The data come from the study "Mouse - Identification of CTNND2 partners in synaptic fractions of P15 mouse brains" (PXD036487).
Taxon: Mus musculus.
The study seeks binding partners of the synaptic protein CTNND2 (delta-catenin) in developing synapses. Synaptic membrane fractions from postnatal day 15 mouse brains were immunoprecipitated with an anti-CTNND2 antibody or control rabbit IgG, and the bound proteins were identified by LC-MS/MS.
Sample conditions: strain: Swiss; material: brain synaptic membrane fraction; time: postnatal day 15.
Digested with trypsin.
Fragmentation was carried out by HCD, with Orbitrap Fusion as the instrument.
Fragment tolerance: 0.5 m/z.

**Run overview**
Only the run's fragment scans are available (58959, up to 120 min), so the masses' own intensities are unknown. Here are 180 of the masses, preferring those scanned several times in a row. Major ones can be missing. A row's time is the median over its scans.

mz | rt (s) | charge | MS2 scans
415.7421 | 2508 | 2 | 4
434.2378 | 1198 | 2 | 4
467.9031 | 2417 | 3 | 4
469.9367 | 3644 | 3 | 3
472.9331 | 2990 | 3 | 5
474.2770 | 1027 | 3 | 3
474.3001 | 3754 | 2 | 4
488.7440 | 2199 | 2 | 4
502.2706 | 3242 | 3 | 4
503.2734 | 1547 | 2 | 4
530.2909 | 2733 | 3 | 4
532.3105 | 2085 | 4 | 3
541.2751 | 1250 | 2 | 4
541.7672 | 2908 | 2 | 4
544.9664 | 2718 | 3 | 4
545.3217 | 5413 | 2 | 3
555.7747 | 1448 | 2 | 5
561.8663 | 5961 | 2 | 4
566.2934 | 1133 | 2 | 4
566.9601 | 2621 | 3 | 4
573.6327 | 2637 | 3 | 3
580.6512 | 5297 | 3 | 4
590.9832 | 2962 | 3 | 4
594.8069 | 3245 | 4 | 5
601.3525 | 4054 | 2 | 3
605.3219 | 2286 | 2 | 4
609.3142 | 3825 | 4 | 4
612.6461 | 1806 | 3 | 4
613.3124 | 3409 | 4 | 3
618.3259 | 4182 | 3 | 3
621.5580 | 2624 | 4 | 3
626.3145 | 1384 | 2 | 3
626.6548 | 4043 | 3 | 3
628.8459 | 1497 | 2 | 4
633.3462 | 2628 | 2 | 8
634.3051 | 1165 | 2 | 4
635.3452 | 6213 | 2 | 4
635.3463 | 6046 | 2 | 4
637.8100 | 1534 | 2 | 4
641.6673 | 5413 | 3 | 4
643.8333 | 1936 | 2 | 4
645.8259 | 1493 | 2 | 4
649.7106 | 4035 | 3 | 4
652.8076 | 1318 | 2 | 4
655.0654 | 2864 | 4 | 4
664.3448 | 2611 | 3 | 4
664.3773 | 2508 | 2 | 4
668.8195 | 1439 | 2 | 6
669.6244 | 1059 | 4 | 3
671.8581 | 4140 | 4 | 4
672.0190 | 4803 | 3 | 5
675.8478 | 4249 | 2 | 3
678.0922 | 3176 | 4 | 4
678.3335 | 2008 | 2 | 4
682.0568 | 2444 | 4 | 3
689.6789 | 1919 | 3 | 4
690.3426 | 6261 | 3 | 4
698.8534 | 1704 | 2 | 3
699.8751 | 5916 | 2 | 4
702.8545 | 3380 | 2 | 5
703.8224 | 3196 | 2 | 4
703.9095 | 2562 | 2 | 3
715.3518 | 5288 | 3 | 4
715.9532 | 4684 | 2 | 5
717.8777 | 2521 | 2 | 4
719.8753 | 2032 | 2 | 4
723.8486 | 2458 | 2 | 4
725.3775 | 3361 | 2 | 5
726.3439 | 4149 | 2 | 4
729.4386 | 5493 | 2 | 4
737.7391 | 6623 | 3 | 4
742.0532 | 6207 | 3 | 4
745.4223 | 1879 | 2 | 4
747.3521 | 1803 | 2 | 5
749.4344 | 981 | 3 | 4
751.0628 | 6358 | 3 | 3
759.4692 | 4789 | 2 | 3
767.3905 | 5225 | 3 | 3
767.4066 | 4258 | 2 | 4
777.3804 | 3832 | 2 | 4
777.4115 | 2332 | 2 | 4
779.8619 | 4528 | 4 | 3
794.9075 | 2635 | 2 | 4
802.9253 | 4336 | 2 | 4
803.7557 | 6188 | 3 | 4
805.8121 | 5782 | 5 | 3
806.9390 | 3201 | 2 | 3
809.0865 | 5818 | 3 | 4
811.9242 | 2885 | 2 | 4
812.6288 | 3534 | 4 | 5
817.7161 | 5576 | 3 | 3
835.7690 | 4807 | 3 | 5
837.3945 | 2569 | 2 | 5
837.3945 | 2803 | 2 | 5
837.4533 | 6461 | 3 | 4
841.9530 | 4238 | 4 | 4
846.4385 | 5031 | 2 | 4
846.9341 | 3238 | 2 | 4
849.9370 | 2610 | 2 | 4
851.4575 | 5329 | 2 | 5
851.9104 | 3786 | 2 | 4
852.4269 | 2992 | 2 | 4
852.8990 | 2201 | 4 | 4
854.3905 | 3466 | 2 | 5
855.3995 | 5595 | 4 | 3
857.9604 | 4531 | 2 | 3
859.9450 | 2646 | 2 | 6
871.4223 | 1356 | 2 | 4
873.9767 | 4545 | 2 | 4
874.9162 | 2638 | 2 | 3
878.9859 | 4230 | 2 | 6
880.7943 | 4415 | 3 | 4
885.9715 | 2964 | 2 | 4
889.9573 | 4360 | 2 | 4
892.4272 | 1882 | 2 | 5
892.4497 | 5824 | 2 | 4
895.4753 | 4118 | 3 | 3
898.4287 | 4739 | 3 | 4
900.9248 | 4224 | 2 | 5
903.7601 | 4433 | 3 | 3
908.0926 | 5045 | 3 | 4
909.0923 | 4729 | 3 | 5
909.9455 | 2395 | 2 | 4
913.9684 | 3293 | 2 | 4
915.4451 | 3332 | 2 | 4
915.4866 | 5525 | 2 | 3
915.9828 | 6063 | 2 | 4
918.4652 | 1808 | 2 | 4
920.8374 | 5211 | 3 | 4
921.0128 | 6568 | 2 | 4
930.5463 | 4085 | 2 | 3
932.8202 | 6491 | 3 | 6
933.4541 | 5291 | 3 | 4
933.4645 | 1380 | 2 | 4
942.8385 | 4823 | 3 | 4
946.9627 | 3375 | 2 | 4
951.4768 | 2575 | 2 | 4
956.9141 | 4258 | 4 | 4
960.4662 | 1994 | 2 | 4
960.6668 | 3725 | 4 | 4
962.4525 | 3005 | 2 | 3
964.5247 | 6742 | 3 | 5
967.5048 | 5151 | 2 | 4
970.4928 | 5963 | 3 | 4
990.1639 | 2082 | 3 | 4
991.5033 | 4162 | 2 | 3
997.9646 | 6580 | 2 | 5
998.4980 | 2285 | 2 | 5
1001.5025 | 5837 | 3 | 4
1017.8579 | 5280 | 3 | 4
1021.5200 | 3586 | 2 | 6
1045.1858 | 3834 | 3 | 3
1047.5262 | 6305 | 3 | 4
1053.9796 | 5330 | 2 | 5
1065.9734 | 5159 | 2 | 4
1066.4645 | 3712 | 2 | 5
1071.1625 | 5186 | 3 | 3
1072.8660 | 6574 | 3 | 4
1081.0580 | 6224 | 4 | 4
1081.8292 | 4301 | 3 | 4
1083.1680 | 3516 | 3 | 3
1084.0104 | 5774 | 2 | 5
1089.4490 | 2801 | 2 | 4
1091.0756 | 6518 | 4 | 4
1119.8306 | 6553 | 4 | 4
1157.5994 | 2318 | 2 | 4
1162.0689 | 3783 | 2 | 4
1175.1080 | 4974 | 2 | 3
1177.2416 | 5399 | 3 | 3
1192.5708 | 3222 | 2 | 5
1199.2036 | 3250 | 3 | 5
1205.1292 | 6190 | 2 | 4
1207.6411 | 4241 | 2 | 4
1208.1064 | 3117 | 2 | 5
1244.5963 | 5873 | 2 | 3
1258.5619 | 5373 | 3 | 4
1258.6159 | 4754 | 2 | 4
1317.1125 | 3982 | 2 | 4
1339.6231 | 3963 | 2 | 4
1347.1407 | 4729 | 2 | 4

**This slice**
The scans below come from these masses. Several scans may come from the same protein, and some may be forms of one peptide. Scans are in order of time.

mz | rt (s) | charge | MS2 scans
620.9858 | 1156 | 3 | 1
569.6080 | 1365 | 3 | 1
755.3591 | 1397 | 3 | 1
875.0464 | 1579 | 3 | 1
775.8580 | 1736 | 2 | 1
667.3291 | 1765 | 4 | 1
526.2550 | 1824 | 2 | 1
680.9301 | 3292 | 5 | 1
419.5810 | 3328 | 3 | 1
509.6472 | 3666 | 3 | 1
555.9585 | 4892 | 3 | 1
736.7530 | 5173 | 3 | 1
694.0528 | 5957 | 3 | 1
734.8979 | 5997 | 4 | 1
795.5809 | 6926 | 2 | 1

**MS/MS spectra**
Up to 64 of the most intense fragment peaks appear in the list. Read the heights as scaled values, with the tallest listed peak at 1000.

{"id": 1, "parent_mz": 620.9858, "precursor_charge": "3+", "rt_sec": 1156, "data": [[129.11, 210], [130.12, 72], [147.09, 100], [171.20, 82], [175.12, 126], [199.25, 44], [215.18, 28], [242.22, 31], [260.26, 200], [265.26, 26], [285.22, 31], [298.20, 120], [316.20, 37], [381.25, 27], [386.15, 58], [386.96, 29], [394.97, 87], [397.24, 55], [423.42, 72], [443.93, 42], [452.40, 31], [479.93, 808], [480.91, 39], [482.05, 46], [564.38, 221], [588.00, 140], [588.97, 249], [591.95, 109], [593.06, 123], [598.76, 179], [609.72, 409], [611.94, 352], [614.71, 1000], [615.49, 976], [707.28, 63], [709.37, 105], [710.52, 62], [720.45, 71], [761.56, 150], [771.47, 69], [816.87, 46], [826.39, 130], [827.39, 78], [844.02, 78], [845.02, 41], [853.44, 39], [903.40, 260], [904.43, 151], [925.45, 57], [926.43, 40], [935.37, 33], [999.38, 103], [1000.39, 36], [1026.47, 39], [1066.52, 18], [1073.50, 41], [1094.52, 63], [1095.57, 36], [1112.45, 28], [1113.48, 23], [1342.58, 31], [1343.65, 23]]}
Peak identities:
175.12,y(1)
260.26,b(4) 2+ or y(4) 2+
394.97,b(7) 2+ or y(7) 2+
423.42,y(8) 2+
452.40,b(8) 2+
479.93,y(9) 2+
614.71,b(12) 2+
720.45,y(14) 2+
844.02,b(16) 2+
903.40,b(8)
904.43,b(8) iso1
Best hit: QHRPTPADLGPGDTSRR
Match confidence: 0.99
Lower-ranked matches: none found

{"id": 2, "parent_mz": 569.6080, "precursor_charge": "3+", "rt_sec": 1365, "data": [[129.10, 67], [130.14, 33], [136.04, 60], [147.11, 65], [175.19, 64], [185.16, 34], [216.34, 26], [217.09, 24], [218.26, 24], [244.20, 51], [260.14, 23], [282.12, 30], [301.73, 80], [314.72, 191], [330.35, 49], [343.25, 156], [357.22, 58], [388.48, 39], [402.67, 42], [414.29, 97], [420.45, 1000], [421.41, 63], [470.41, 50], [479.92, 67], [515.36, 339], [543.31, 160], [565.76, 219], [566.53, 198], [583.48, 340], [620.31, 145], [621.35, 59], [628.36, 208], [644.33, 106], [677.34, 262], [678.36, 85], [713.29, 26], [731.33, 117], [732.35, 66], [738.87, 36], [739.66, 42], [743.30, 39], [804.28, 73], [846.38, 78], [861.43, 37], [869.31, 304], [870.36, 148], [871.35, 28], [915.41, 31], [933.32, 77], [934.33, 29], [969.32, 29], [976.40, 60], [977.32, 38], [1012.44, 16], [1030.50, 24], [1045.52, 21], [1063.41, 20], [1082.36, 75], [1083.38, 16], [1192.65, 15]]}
Peak identities:
129.10,a(1)
175.19,y(1)
260.14,b(5) 2+
343.25,y(3)
414.29,y(4)
515.36,y(5)
620.31,b(6)
621.35,b(6) iso1
644.33,y(6)
677.34,b(7)
678.36,b(7) iso1
713.29,y(7)-H2O
731.33,y(7)
732.35,y(7) iso1
846.38,y(8)
861.43,b(9)
915.41,y(9)-H2O
933.32,y(9)
934.33,y(9) iso1
976.40,b(10)
977.32,b(10) iso1
1012.44,y(10)-H2O
1030.50,y(10)
1045.52,b(11)-H2O
1063.41,b(11)
1192.65,b(12)
Best hit: RAGSFTGPSDSETAPAR
Match confidence: 0.99
Lower-ranked matches: none found

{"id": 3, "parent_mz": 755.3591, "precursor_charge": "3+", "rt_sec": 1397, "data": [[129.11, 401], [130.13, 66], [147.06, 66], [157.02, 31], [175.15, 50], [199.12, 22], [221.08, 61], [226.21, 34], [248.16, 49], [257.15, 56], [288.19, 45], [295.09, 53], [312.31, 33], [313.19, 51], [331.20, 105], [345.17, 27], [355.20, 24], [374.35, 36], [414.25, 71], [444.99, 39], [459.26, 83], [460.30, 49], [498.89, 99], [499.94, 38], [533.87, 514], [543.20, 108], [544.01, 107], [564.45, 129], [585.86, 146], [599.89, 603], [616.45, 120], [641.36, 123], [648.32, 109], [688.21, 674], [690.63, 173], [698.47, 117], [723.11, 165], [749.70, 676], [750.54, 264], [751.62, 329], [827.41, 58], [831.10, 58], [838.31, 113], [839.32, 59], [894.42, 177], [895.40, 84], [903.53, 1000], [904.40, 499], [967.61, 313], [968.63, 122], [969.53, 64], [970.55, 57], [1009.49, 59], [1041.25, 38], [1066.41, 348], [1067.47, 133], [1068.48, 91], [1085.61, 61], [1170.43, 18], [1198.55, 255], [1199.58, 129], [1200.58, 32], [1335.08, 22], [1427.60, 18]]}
Peak identities:
129.11,y(1)-H2O
147.06,y(1)
175.15,a(2)
248.16,y(2)
313.19,b(3)-H2O
331.20,b(3)
345.17,y(3)-NH3
414.25,b(7) 2+
459.26,b(4)
533.87,y(10) 2+
543.20,b(9) 2+ or b(14) 3+
564.45,y(15)-H2O 3+
599.89,b(10) 2+
648.32,b(11) 2+
688.21,y(18) 3+
749.70,precursor-H2O 3+
751.62,y(7)
827.41,b(7)
838.31,y(8)
839.32,y(8) iso1
894.42,y(16)-H2O 2+
903.53,y(16) 2+
967.61,y(17) 2+
1066.41,y(10)
1085.61,b(9)
1198.55,b(10)
1199.58,b(10) iso1
Best hit: SDKKPDREEIPMSNMGSNTK
Match confidence: 0.99
Lower-ranked matches: none found

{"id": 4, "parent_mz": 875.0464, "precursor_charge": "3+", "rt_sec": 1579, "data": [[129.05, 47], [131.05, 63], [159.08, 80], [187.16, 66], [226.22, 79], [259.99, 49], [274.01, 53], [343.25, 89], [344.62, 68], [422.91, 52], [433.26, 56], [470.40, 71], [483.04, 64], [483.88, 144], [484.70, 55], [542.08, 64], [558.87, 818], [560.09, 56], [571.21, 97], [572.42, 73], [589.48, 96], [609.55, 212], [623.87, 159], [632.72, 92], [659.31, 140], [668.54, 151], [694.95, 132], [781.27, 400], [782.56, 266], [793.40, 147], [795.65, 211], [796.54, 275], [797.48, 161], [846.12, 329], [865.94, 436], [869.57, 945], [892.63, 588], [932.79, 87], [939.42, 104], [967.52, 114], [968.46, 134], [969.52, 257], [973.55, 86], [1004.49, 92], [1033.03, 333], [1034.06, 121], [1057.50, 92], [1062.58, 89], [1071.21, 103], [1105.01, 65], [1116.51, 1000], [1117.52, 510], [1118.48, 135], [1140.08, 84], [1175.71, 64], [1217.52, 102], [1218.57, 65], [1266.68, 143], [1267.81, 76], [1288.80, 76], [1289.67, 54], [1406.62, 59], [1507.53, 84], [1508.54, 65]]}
Peak identities:
131.05,a(2)
159.08,b(2)
274.01,b(3)
433.26,y(3)
558.87,y(9) 2+
589.48,b(12) 2+
609.55,y(10) 2+
623.87,b(13)-H2O 2+
632.72,b(13) 2+
659.31,b(14)-H2O 2+
668.54,b(14) 2+
694.95,b(15)-H2O 2+
781.27,y(14) 2+
846.12,y(24) 3+
1062.58,b(11)
1116.51,y(9)
1117.52,y(9) iso1
1140.08,y(21) 2+
1175.71,y(22) 2+
1217.52,y(10)
1218.57,y(10) iso1
1288.80,y(11)
1289.67,y(11) iso1
1406.62,b(15)
1507.53,b(16)
1508.54,b(16) iso1
Best hit: SADAGSQKDSDDSAATPQDETIEER
Match confidence: 0.90
Lower-ranked matches: none found

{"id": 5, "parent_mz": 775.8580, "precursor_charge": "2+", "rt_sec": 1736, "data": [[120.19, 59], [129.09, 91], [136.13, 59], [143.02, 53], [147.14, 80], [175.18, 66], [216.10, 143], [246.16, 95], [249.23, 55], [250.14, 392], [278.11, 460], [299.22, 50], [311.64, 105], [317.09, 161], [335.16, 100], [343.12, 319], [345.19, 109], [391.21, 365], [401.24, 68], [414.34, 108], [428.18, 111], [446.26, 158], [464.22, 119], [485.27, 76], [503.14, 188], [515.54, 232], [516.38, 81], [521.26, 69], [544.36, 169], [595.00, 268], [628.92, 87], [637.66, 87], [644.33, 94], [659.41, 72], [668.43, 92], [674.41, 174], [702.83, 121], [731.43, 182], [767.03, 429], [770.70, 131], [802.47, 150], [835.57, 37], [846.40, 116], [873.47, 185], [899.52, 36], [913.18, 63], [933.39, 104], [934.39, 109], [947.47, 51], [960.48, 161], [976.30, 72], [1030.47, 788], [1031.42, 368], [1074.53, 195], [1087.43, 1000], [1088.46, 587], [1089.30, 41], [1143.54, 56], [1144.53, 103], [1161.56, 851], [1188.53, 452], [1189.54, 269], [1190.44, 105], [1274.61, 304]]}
Compared with scan 2, the neutral mass is about 156.10 Da lighter. Recurring here: that scan's y(1), y(3), y(4), y(6), y(7), y(8), y(9) and y(10). Shifted by that mass: that scan's b(6) to 464.22 (b(5) here), b(7) to 521.26 (b(6) here).
Peak identities:
120.19,imm(F)
129.09,b(2)
175.18,y(1)
216.10,b(3)
246.16,y(2)
335.16,a(4)
343.12,y(3)
345.19,b(4)-H2O
414.34,y(4)
446.26,b(5)-H2O
464.22,b(5)
503.14,b(6)-H2O
515.54,y(5) or y(10) 2+
521.26,b(6)
544.36,y(11) 2+
595.00,y(12) 2+
644.33,y(6)
659.41,y(13)-H2O 2+
668.43,y(13) 2+
731.43,y(7)
767.03,precursor-H2O 2+
802.47,b(9)-H2O
846.40,y(8)
933.39,y(9)
1030.47,y(10)
1031.42,y(10) iso1
1087.43,y(11)
1088.46,y(11) iso1
1188.53,y(12)
1189.54,y(12) iso1
Best hit: AGSFTGPSDSETAPAR
Match confidence: 0.99
Lower-ranked matches: none found

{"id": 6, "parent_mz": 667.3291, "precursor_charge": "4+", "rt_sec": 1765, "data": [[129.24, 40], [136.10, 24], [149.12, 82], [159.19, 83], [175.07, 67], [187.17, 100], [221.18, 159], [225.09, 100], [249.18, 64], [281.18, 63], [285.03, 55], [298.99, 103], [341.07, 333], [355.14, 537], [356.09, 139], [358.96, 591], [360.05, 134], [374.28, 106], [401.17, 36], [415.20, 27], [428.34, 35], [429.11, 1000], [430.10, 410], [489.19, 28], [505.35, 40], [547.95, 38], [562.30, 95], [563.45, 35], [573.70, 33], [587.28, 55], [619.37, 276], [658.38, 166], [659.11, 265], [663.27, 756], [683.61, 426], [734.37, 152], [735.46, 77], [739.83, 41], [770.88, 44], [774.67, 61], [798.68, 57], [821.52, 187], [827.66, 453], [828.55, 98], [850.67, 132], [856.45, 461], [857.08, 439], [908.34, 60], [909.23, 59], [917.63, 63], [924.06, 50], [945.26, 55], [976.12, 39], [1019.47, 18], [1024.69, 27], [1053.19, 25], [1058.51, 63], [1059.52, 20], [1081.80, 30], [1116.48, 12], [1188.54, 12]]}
Peak identities:
159.19,a(2)
175.07,y(1)
187.17,b(2)
374.28,y(3)
428.34,b(5)-H2O
505.35,y(4)
562.30,y(5)
563.45,y(5) iso1
619.37,y(6)
663.27,precursor-H2O 4+
683.61,b(19) 3+
734.37,y(7)
735.46,y(7) iso1
821.52,y(8)
827.66,y(23) 3+
856.45,y(24) 3+
908.34,y(9)
1019.47,y(10)-H2O
1024.69,b(19) 2+
1053.19,b(20) 2+
1058.51,b(10)
1059.52,b(10) iso1
1081.80,b(21) 2+
Best hit: VSSATFRPVIRGDKDESSDGGMAQR
Match confidence: 0.99
Lower-ranked matches: none found

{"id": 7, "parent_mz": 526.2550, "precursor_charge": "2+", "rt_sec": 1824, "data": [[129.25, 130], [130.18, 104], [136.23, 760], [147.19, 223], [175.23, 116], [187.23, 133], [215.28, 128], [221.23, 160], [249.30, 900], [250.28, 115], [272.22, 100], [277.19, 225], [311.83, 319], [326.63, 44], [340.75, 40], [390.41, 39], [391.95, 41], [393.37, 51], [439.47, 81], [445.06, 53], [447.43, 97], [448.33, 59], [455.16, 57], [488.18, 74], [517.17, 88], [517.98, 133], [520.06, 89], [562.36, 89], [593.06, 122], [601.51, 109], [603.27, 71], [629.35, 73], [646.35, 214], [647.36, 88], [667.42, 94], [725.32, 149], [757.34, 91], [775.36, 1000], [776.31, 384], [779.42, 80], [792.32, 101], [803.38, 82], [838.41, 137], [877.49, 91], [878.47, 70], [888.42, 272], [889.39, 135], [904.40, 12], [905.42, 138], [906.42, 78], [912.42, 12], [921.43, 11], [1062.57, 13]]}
Peak identities:
147.19,y(1)
249.30,a(2)
277.19,b(2)
629.35,y(5)-H2O
757.34,y(6)-H2O
775.36,y(6)
888.42,y(7)
889.39,y(7) iso1
905.42,b(7)
906.42,b(7) iso1
Best hit: YIQEQNEK
Match confidence: 0.95
Lower-ranked matches: none found

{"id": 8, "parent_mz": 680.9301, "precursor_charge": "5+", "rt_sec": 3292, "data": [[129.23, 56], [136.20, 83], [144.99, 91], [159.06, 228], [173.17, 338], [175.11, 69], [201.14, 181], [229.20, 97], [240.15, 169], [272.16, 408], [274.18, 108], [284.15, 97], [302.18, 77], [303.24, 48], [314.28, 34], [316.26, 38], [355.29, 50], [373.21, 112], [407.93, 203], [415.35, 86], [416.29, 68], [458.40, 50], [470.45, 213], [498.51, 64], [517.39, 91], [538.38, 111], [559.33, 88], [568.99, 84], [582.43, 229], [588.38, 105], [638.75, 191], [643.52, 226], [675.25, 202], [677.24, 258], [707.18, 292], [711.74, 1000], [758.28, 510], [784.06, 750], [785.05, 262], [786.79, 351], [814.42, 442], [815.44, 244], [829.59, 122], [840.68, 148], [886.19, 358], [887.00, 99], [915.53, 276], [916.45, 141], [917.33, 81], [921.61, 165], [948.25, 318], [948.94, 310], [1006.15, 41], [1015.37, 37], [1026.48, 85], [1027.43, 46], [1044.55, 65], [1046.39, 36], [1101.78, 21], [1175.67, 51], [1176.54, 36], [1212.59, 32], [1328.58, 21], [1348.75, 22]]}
Peak identities:
144.99,b(2)
159.06,imm(W)
175.11,y(1)
240.15,b(3)-H2O
355.29,b(4)-H2O
373.21,b(4)
407.93,y(8) 2+
458.40,y(9) 2+
517.39,y(5)
559.33,b(5)
588.38,y(6)
784.06,y(15) 2+
786.79,y(23) 3+ or b(22) 3+
814.42,y(8)
815.44,y(8) iso1
829.59,b(23) 3+
840.68,y(16) 2+
915.53,y(9)
916.45,y(9) iso1
948.25,y(27) 3+
1015.37,a(9)
1026.48,y(10)-H2O
1044.55,y(10)
Best hit: GSLDWPEEERGSGLAHLPSSNHETPEATLAGR
Match confidence: 0.90
Lower-ranked matches: none found

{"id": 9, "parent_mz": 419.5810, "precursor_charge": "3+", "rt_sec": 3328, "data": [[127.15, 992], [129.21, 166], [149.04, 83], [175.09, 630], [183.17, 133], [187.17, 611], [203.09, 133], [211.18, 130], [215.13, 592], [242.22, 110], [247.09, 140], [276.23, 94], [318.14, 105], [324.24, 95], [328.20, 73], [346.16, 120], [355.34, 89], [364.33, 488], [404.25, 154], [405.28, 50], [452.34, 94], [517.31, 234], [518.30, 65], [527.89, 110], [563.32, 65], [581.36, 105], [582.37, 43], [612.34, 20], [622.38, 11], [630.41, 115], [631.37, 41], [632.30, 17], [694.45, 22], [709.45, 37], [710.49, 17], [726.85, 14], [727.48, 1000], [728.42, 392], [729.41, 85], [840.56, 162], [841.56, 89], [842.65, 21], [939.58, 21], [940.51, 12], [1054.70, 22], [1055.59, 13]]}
Peak identities:
129.21,y(1)-H2O
175.09,a(2)
203.09,b(2)
211.18,y(5) 3+
276.23,y(2)
318.14,b(3)
355.34,y(6)-H2O 2+
364.33,y(6) 2+
404.25,y(3)
405.28,y(3) iso1
517.31,y(4)
518.30,y(4) iso1
527.89,y(9) 2+
630.41,y(5)
631.37,y(5) iso1
709.45,y(6)-H2O
710.49,y(6)-H2O iso1
727.48,y(6)
728.42,y(6) iso1
840.56,y(7)
841.56,y(7) iso1
939.58,y(8)
940.51,y(8) iso1
1054.70,y(9)
1055.59,y(9) iso1
Best hit: AMDVLPILKEK
Match confidence: 0.99
Lower-ranked matches: none found

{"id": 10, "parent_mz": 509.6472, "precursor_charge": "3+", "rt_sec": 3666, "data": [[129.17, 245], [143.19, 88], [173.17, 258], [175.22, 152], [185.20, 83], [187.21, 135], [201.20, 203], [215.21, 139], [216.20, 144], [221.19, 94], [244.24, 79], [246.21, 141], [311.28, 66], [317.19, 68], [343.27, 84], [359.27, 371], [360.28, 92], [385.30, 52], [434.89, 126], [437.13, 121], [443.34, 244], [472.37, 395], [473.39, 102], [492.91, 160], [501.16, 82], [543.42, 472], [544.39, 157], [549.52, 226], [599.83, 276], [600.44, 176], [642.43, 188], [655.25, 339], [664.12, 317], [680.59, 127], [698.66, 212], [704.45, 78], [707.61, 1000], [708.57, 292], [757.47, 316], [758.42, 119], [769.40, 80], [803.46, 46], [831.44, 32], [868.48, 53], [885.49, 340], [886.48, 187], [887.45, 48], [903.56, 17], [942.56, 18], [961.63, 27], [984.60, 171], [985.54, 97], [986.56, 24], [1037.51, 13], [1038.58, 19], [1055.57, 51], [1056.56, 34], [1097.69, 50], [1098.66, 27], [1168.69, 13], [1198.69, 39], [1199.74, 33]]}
Peak identities:
173.17,a(2)
175.22,y(1)
201.20,b(2)
246.21,y(2)
311.28,b(3)-H2O
359.27,y(3)
360.28,y(3) iso1
443.34,y(8) 2+ or b(8) 2+
472.37,y(4)
473.39,y(4) iso1
492.91,y(9) 2+ or b(9) 2+
543.42,y(5)
544.39,y(5) iso1
549.52,y(10) 2+
599.83,y(11) 2+
642.43,y(6) or b(6)
664.12,y(12) 2+
698.66,y(13)-H2O 2+
707.61,y(13) 2+
757.47,y(7)
758.42,y(7) iso1
885.49,b(8) or y(8)
984.60,b(9) or y(9)
1038.58,b(10)-NH3
1055.57,b(10)
1056.56,b(10) iso1
1097.69,y(10)
1098.66,y(10) iso1
1168.69,b(11)
1198.69,y(11)
1199.74,y(11) iso1
Best hit: LSQTLVKDVAILAR
Match confidence: 0.99
Lower-ranked matches: none found

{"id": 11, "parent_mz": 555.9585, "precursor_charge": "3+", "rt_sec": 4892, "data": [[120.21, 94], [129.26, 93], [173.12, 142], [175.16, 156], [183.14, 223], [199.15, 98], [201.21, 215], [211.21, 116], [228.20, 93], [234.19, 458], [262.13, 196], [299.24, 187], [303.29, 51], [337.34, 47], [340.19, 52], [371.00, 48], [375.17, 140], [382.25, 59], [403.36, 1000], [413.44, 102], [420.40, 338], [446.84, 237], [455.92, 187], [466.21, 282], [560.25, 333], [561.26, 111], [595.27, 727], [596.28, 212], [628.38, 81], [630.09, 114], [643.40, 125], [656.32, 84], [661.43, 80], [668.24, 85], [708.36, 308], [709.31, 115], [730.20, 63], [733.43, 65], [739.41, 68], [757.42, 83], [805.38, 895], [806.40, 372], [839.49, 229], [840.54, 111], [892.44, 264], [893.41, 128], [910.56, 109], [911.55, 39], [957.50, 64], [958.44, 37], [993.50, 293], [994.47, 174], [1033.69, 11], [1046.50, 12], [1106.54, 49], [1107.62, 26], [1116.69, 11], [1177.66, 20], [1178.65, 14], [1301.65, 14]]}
Peak identities:
120.21,imm(F)
175.16,y(1)
234.19,a(2)
262.13,b(2)
303.29,y(2)
337.34,b(6) 2+
375.17,b(3)
403.36,y(6) 2+
446.84,y(7) 2+
466.21,y(3)
560.25,b(5)
561.26,b(5) iso1
595.27,y(4)
596.28,y(4) iso1
656.32,b(6)-NH3
708.36,y(5)
709.31,y(5) iso1
757.42,b(7)-NH3
805.38,y(6)
806.40,y(6) iso1
892.44,y(7)
893.41,y(7) iso1
993.50,y(8)
994.47,y(8) iso1
1106.54,y(9)
1107.62,y(9) iso1
1177.66,y(10)
1178.65,y(10) iso1
Best hit: NFLNALTSPIEYQR
Match confidence: 0.99
Lower-ranked matches: none found

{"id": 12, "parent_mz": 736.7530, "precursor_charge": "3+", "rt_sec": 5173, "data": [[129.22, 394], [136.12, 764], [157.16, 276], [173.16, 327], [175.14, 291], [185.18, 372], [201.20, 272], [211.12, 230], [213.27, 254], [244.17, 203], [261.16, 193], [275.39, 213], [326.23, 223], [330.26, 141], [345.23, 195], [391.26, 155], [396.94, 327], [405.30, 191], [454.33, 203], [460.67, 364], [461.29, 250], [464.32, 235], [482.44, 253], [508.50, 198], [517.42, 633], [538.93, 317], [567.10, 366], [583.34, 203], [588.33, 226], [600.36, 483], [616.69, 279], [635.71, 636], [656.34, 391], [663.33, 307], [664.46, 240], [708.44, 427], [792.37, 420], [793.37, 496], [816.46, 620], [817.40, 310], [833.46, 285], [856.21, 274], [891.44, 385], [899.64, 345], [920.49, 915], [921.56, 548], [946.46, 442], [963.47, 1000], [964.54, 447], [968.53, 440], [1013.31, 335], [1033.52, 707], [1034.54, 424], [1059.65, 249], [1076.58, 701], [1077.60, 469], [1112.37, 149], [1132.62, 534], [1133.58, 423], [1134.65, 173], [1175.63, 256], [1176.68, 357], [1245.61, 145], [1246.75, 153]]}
Peak identities:
396.94,b(6) 2+
460.67,b(7) 2+
482.44,y(8) 2+
517.42,b(8) 2+
538.93,y(9) 2+
567.10,b(9) 2+
583.34,y(5)-NH3
588.33,y(10) 2+
600.36,y(5)
663.33,b(5)
792.37,b(6)
816.46,y(7)
817.40,y(7) iso1
920.49,b(7)
921.56,b(7) iso1
963.47,y(8)
964.54,y(8) iso1
1033.52,b(8)
1034.54,b(8) iso1
1076.58,y(9)
1077.60,y(9) iso1
1132.62,b(9)
1133.58,b(9) iso1
1175.63,y(10)
1245.61,b(10)
Best hit: RVFLFEQIVIFSEPLDKK
Match confidence: 0.99
Lower-ranked matches: none found

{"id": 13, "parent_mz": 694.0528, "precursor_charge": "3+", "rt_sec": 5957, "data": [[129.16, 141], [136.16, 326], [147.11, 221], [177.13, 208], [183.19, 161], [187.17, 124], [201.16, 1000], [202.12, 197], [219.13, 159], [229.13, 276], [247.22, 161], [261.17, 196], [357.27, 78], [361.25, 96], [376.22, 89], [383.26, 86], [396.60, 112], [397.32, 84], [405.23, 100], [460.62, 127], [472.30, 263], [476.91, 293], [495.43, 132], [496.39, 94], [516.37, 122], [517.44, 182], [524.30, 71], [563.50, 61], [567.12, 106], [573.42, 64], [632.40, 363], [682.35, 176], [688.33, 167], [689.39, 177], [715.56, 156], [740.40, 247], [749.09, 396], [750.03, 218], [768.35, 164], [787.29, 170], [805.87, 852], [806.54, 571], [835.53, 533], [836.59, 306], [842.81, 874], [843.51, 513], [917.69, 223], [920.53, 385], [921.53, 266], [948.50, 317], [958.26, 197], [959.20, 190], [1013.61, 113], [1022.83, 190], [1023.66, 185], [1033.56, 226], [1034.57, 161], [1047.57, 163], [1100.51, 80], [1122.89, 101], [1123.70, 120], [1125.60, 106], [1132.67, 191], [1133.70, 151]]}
Against scan 12, this peptide measures about 128.10 Da lighter. Recurring here: that scan's b(7), b(8), b(8) 2+, b(9) and b(9) 2+. Shifted by that mass: that scan's y(5) to 472.30 (y(4) here), y(7) to 688.33 (y(6) here), y(8) to 835.53 (y(7) here), y(9) to 948.50 (y(8) here), y(10) to 1047.57 (y(9) here).
Peak identities:
129.16,a(1) or y(1)-H2O
147.11,y(1)
357.27,y(3)-H2O
472.30,y(4)
516.37,b(4)
517.44,b(8) 2+
524.30,y(9) 2+
567.12,b(9) 2+
688.33,y(6)
740.40,b(12) 2+
835.53,y(7)
836.59,y(7) iso1
920.53,b(7)
921.53,b(7) iso1
948.50,y(8)
1033.56,b(8)
1034.57,b(8) iso1
1047.57,y(9)
1132.67,b(9)
1133.70,b(9) iso1
Best hit: RVFLFEQIVIFSEPLDK
Match confidence: 0.99
Lower-ranked matches: none found

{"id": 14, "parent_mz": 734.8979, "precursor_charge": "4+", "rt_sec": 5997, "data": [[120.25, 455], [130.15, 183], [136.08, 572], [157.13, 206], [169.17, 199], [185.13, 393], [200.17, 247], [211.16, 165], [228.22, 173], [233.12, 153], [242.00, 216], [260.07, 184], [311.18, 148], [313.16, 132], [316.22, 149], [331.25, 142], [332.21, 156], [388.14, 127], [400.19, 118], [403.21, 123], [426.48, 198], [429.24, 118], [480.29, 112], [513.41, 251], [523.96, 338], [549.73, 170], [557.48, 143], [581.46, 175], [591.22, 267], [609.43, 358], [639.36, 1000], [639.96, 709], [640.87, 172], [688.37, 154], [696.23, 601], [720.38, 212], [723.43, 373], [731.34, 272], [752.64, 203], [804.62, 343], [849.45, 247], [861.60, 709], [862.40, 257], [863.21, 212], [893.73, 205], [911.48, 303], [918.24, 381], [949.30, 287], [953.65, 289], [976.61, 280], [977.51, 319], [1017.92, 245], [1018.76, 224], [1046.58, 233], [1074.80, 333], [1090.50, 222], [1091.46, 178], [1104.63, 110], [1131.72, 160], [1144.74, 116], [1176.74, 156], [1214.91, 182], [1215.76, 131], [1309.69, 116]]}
Peak identities: none
Best hit: none found

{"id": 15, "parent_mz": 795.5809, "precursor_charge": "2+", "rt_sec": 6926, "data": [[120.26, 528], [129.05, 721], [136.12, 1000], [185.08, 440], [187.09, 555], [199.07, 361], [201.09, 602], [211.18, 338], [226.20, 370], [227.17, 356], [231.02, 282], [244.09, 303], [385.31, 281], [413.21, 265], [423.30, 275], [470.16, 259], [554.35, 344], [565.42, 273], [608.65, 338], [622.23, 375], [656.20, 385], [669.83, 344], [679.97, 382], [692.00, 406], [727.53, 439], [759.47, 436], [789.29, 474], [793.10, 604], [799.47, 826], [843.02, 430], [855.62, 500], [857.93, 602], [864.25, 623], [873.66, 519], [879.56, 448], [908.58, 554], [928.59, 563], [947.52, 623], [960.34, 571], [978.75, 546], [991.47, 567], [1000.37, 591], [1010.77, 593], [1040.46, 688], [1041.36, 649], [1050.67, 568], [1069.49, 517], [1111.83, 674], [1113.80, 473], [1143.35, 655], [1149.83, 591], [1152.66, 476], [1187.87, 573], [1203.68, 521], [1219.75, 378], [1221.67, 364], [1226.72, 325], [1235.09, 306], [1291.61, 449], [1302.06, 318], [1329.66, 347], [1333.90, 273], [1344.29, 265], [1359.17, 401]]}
Peak identities: none
Best hit: unidentified

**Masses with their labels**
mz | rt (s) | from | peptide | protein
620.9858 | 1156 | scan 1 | QHRPTPADLGPGDTSRR | Cep170b
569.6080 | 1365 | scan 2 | RAGSFTGPSDSETAPAR | Cep170b
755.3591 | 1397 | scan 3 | SDKKPDREEIPMSNMGSNTK | Ctnnd1
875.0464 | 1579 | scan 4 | SADAGSQKDSDDSAATPQDETIEER | Trio
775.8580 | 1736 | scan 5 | AGSFTGPSDSETAPAR | Cep170b
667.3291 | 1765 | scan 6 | VSSATFRPVIRGDKDESSDGGMAQR | Cep170b
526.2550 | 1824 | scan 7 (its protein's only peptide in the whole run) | YIQEQNEK | GOLGA7B (or a close relative) (rests on one peptide)
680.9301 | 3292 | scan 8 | GSLDWPEEERGSGLAHLPSSNHETPEATLAGR | Cep170b
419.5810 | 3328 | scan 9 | AMDVLPILKEK | Trio
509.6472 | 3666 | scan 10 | LSQTLVKDVAILAR | Cep170b
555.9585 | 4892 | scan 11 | NFLNALTSPIEYQR | Trio
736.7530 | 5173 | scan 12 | RVFLFEQIVIFSEPLDKK | Trio
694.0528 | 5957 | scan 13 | RVFLFEQIVIFSEPLDK | Trio
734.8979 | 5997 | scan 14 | not assigned | -
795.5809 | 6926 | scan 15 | not assigned | -

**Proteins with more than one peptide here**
- Scans 1, 2, 5, 6, 8 and 10: 6 peptides of Centrosomal protein of 170 kDa protein B (Cep170b, Q80U49). These scans cover residues 601-625, 1004-1020, 1031-1062, 1163-1179 and 1314-1327 of its 1574 residues.
- Scans 4, 9, 11, 12 and 13: 5 peptides of Triple functional domain protein (Trio, Q0KL02). These scans cover residues 62-72, 1809-1833, 2187-2204 and 2275-2288 of its 3102 residues.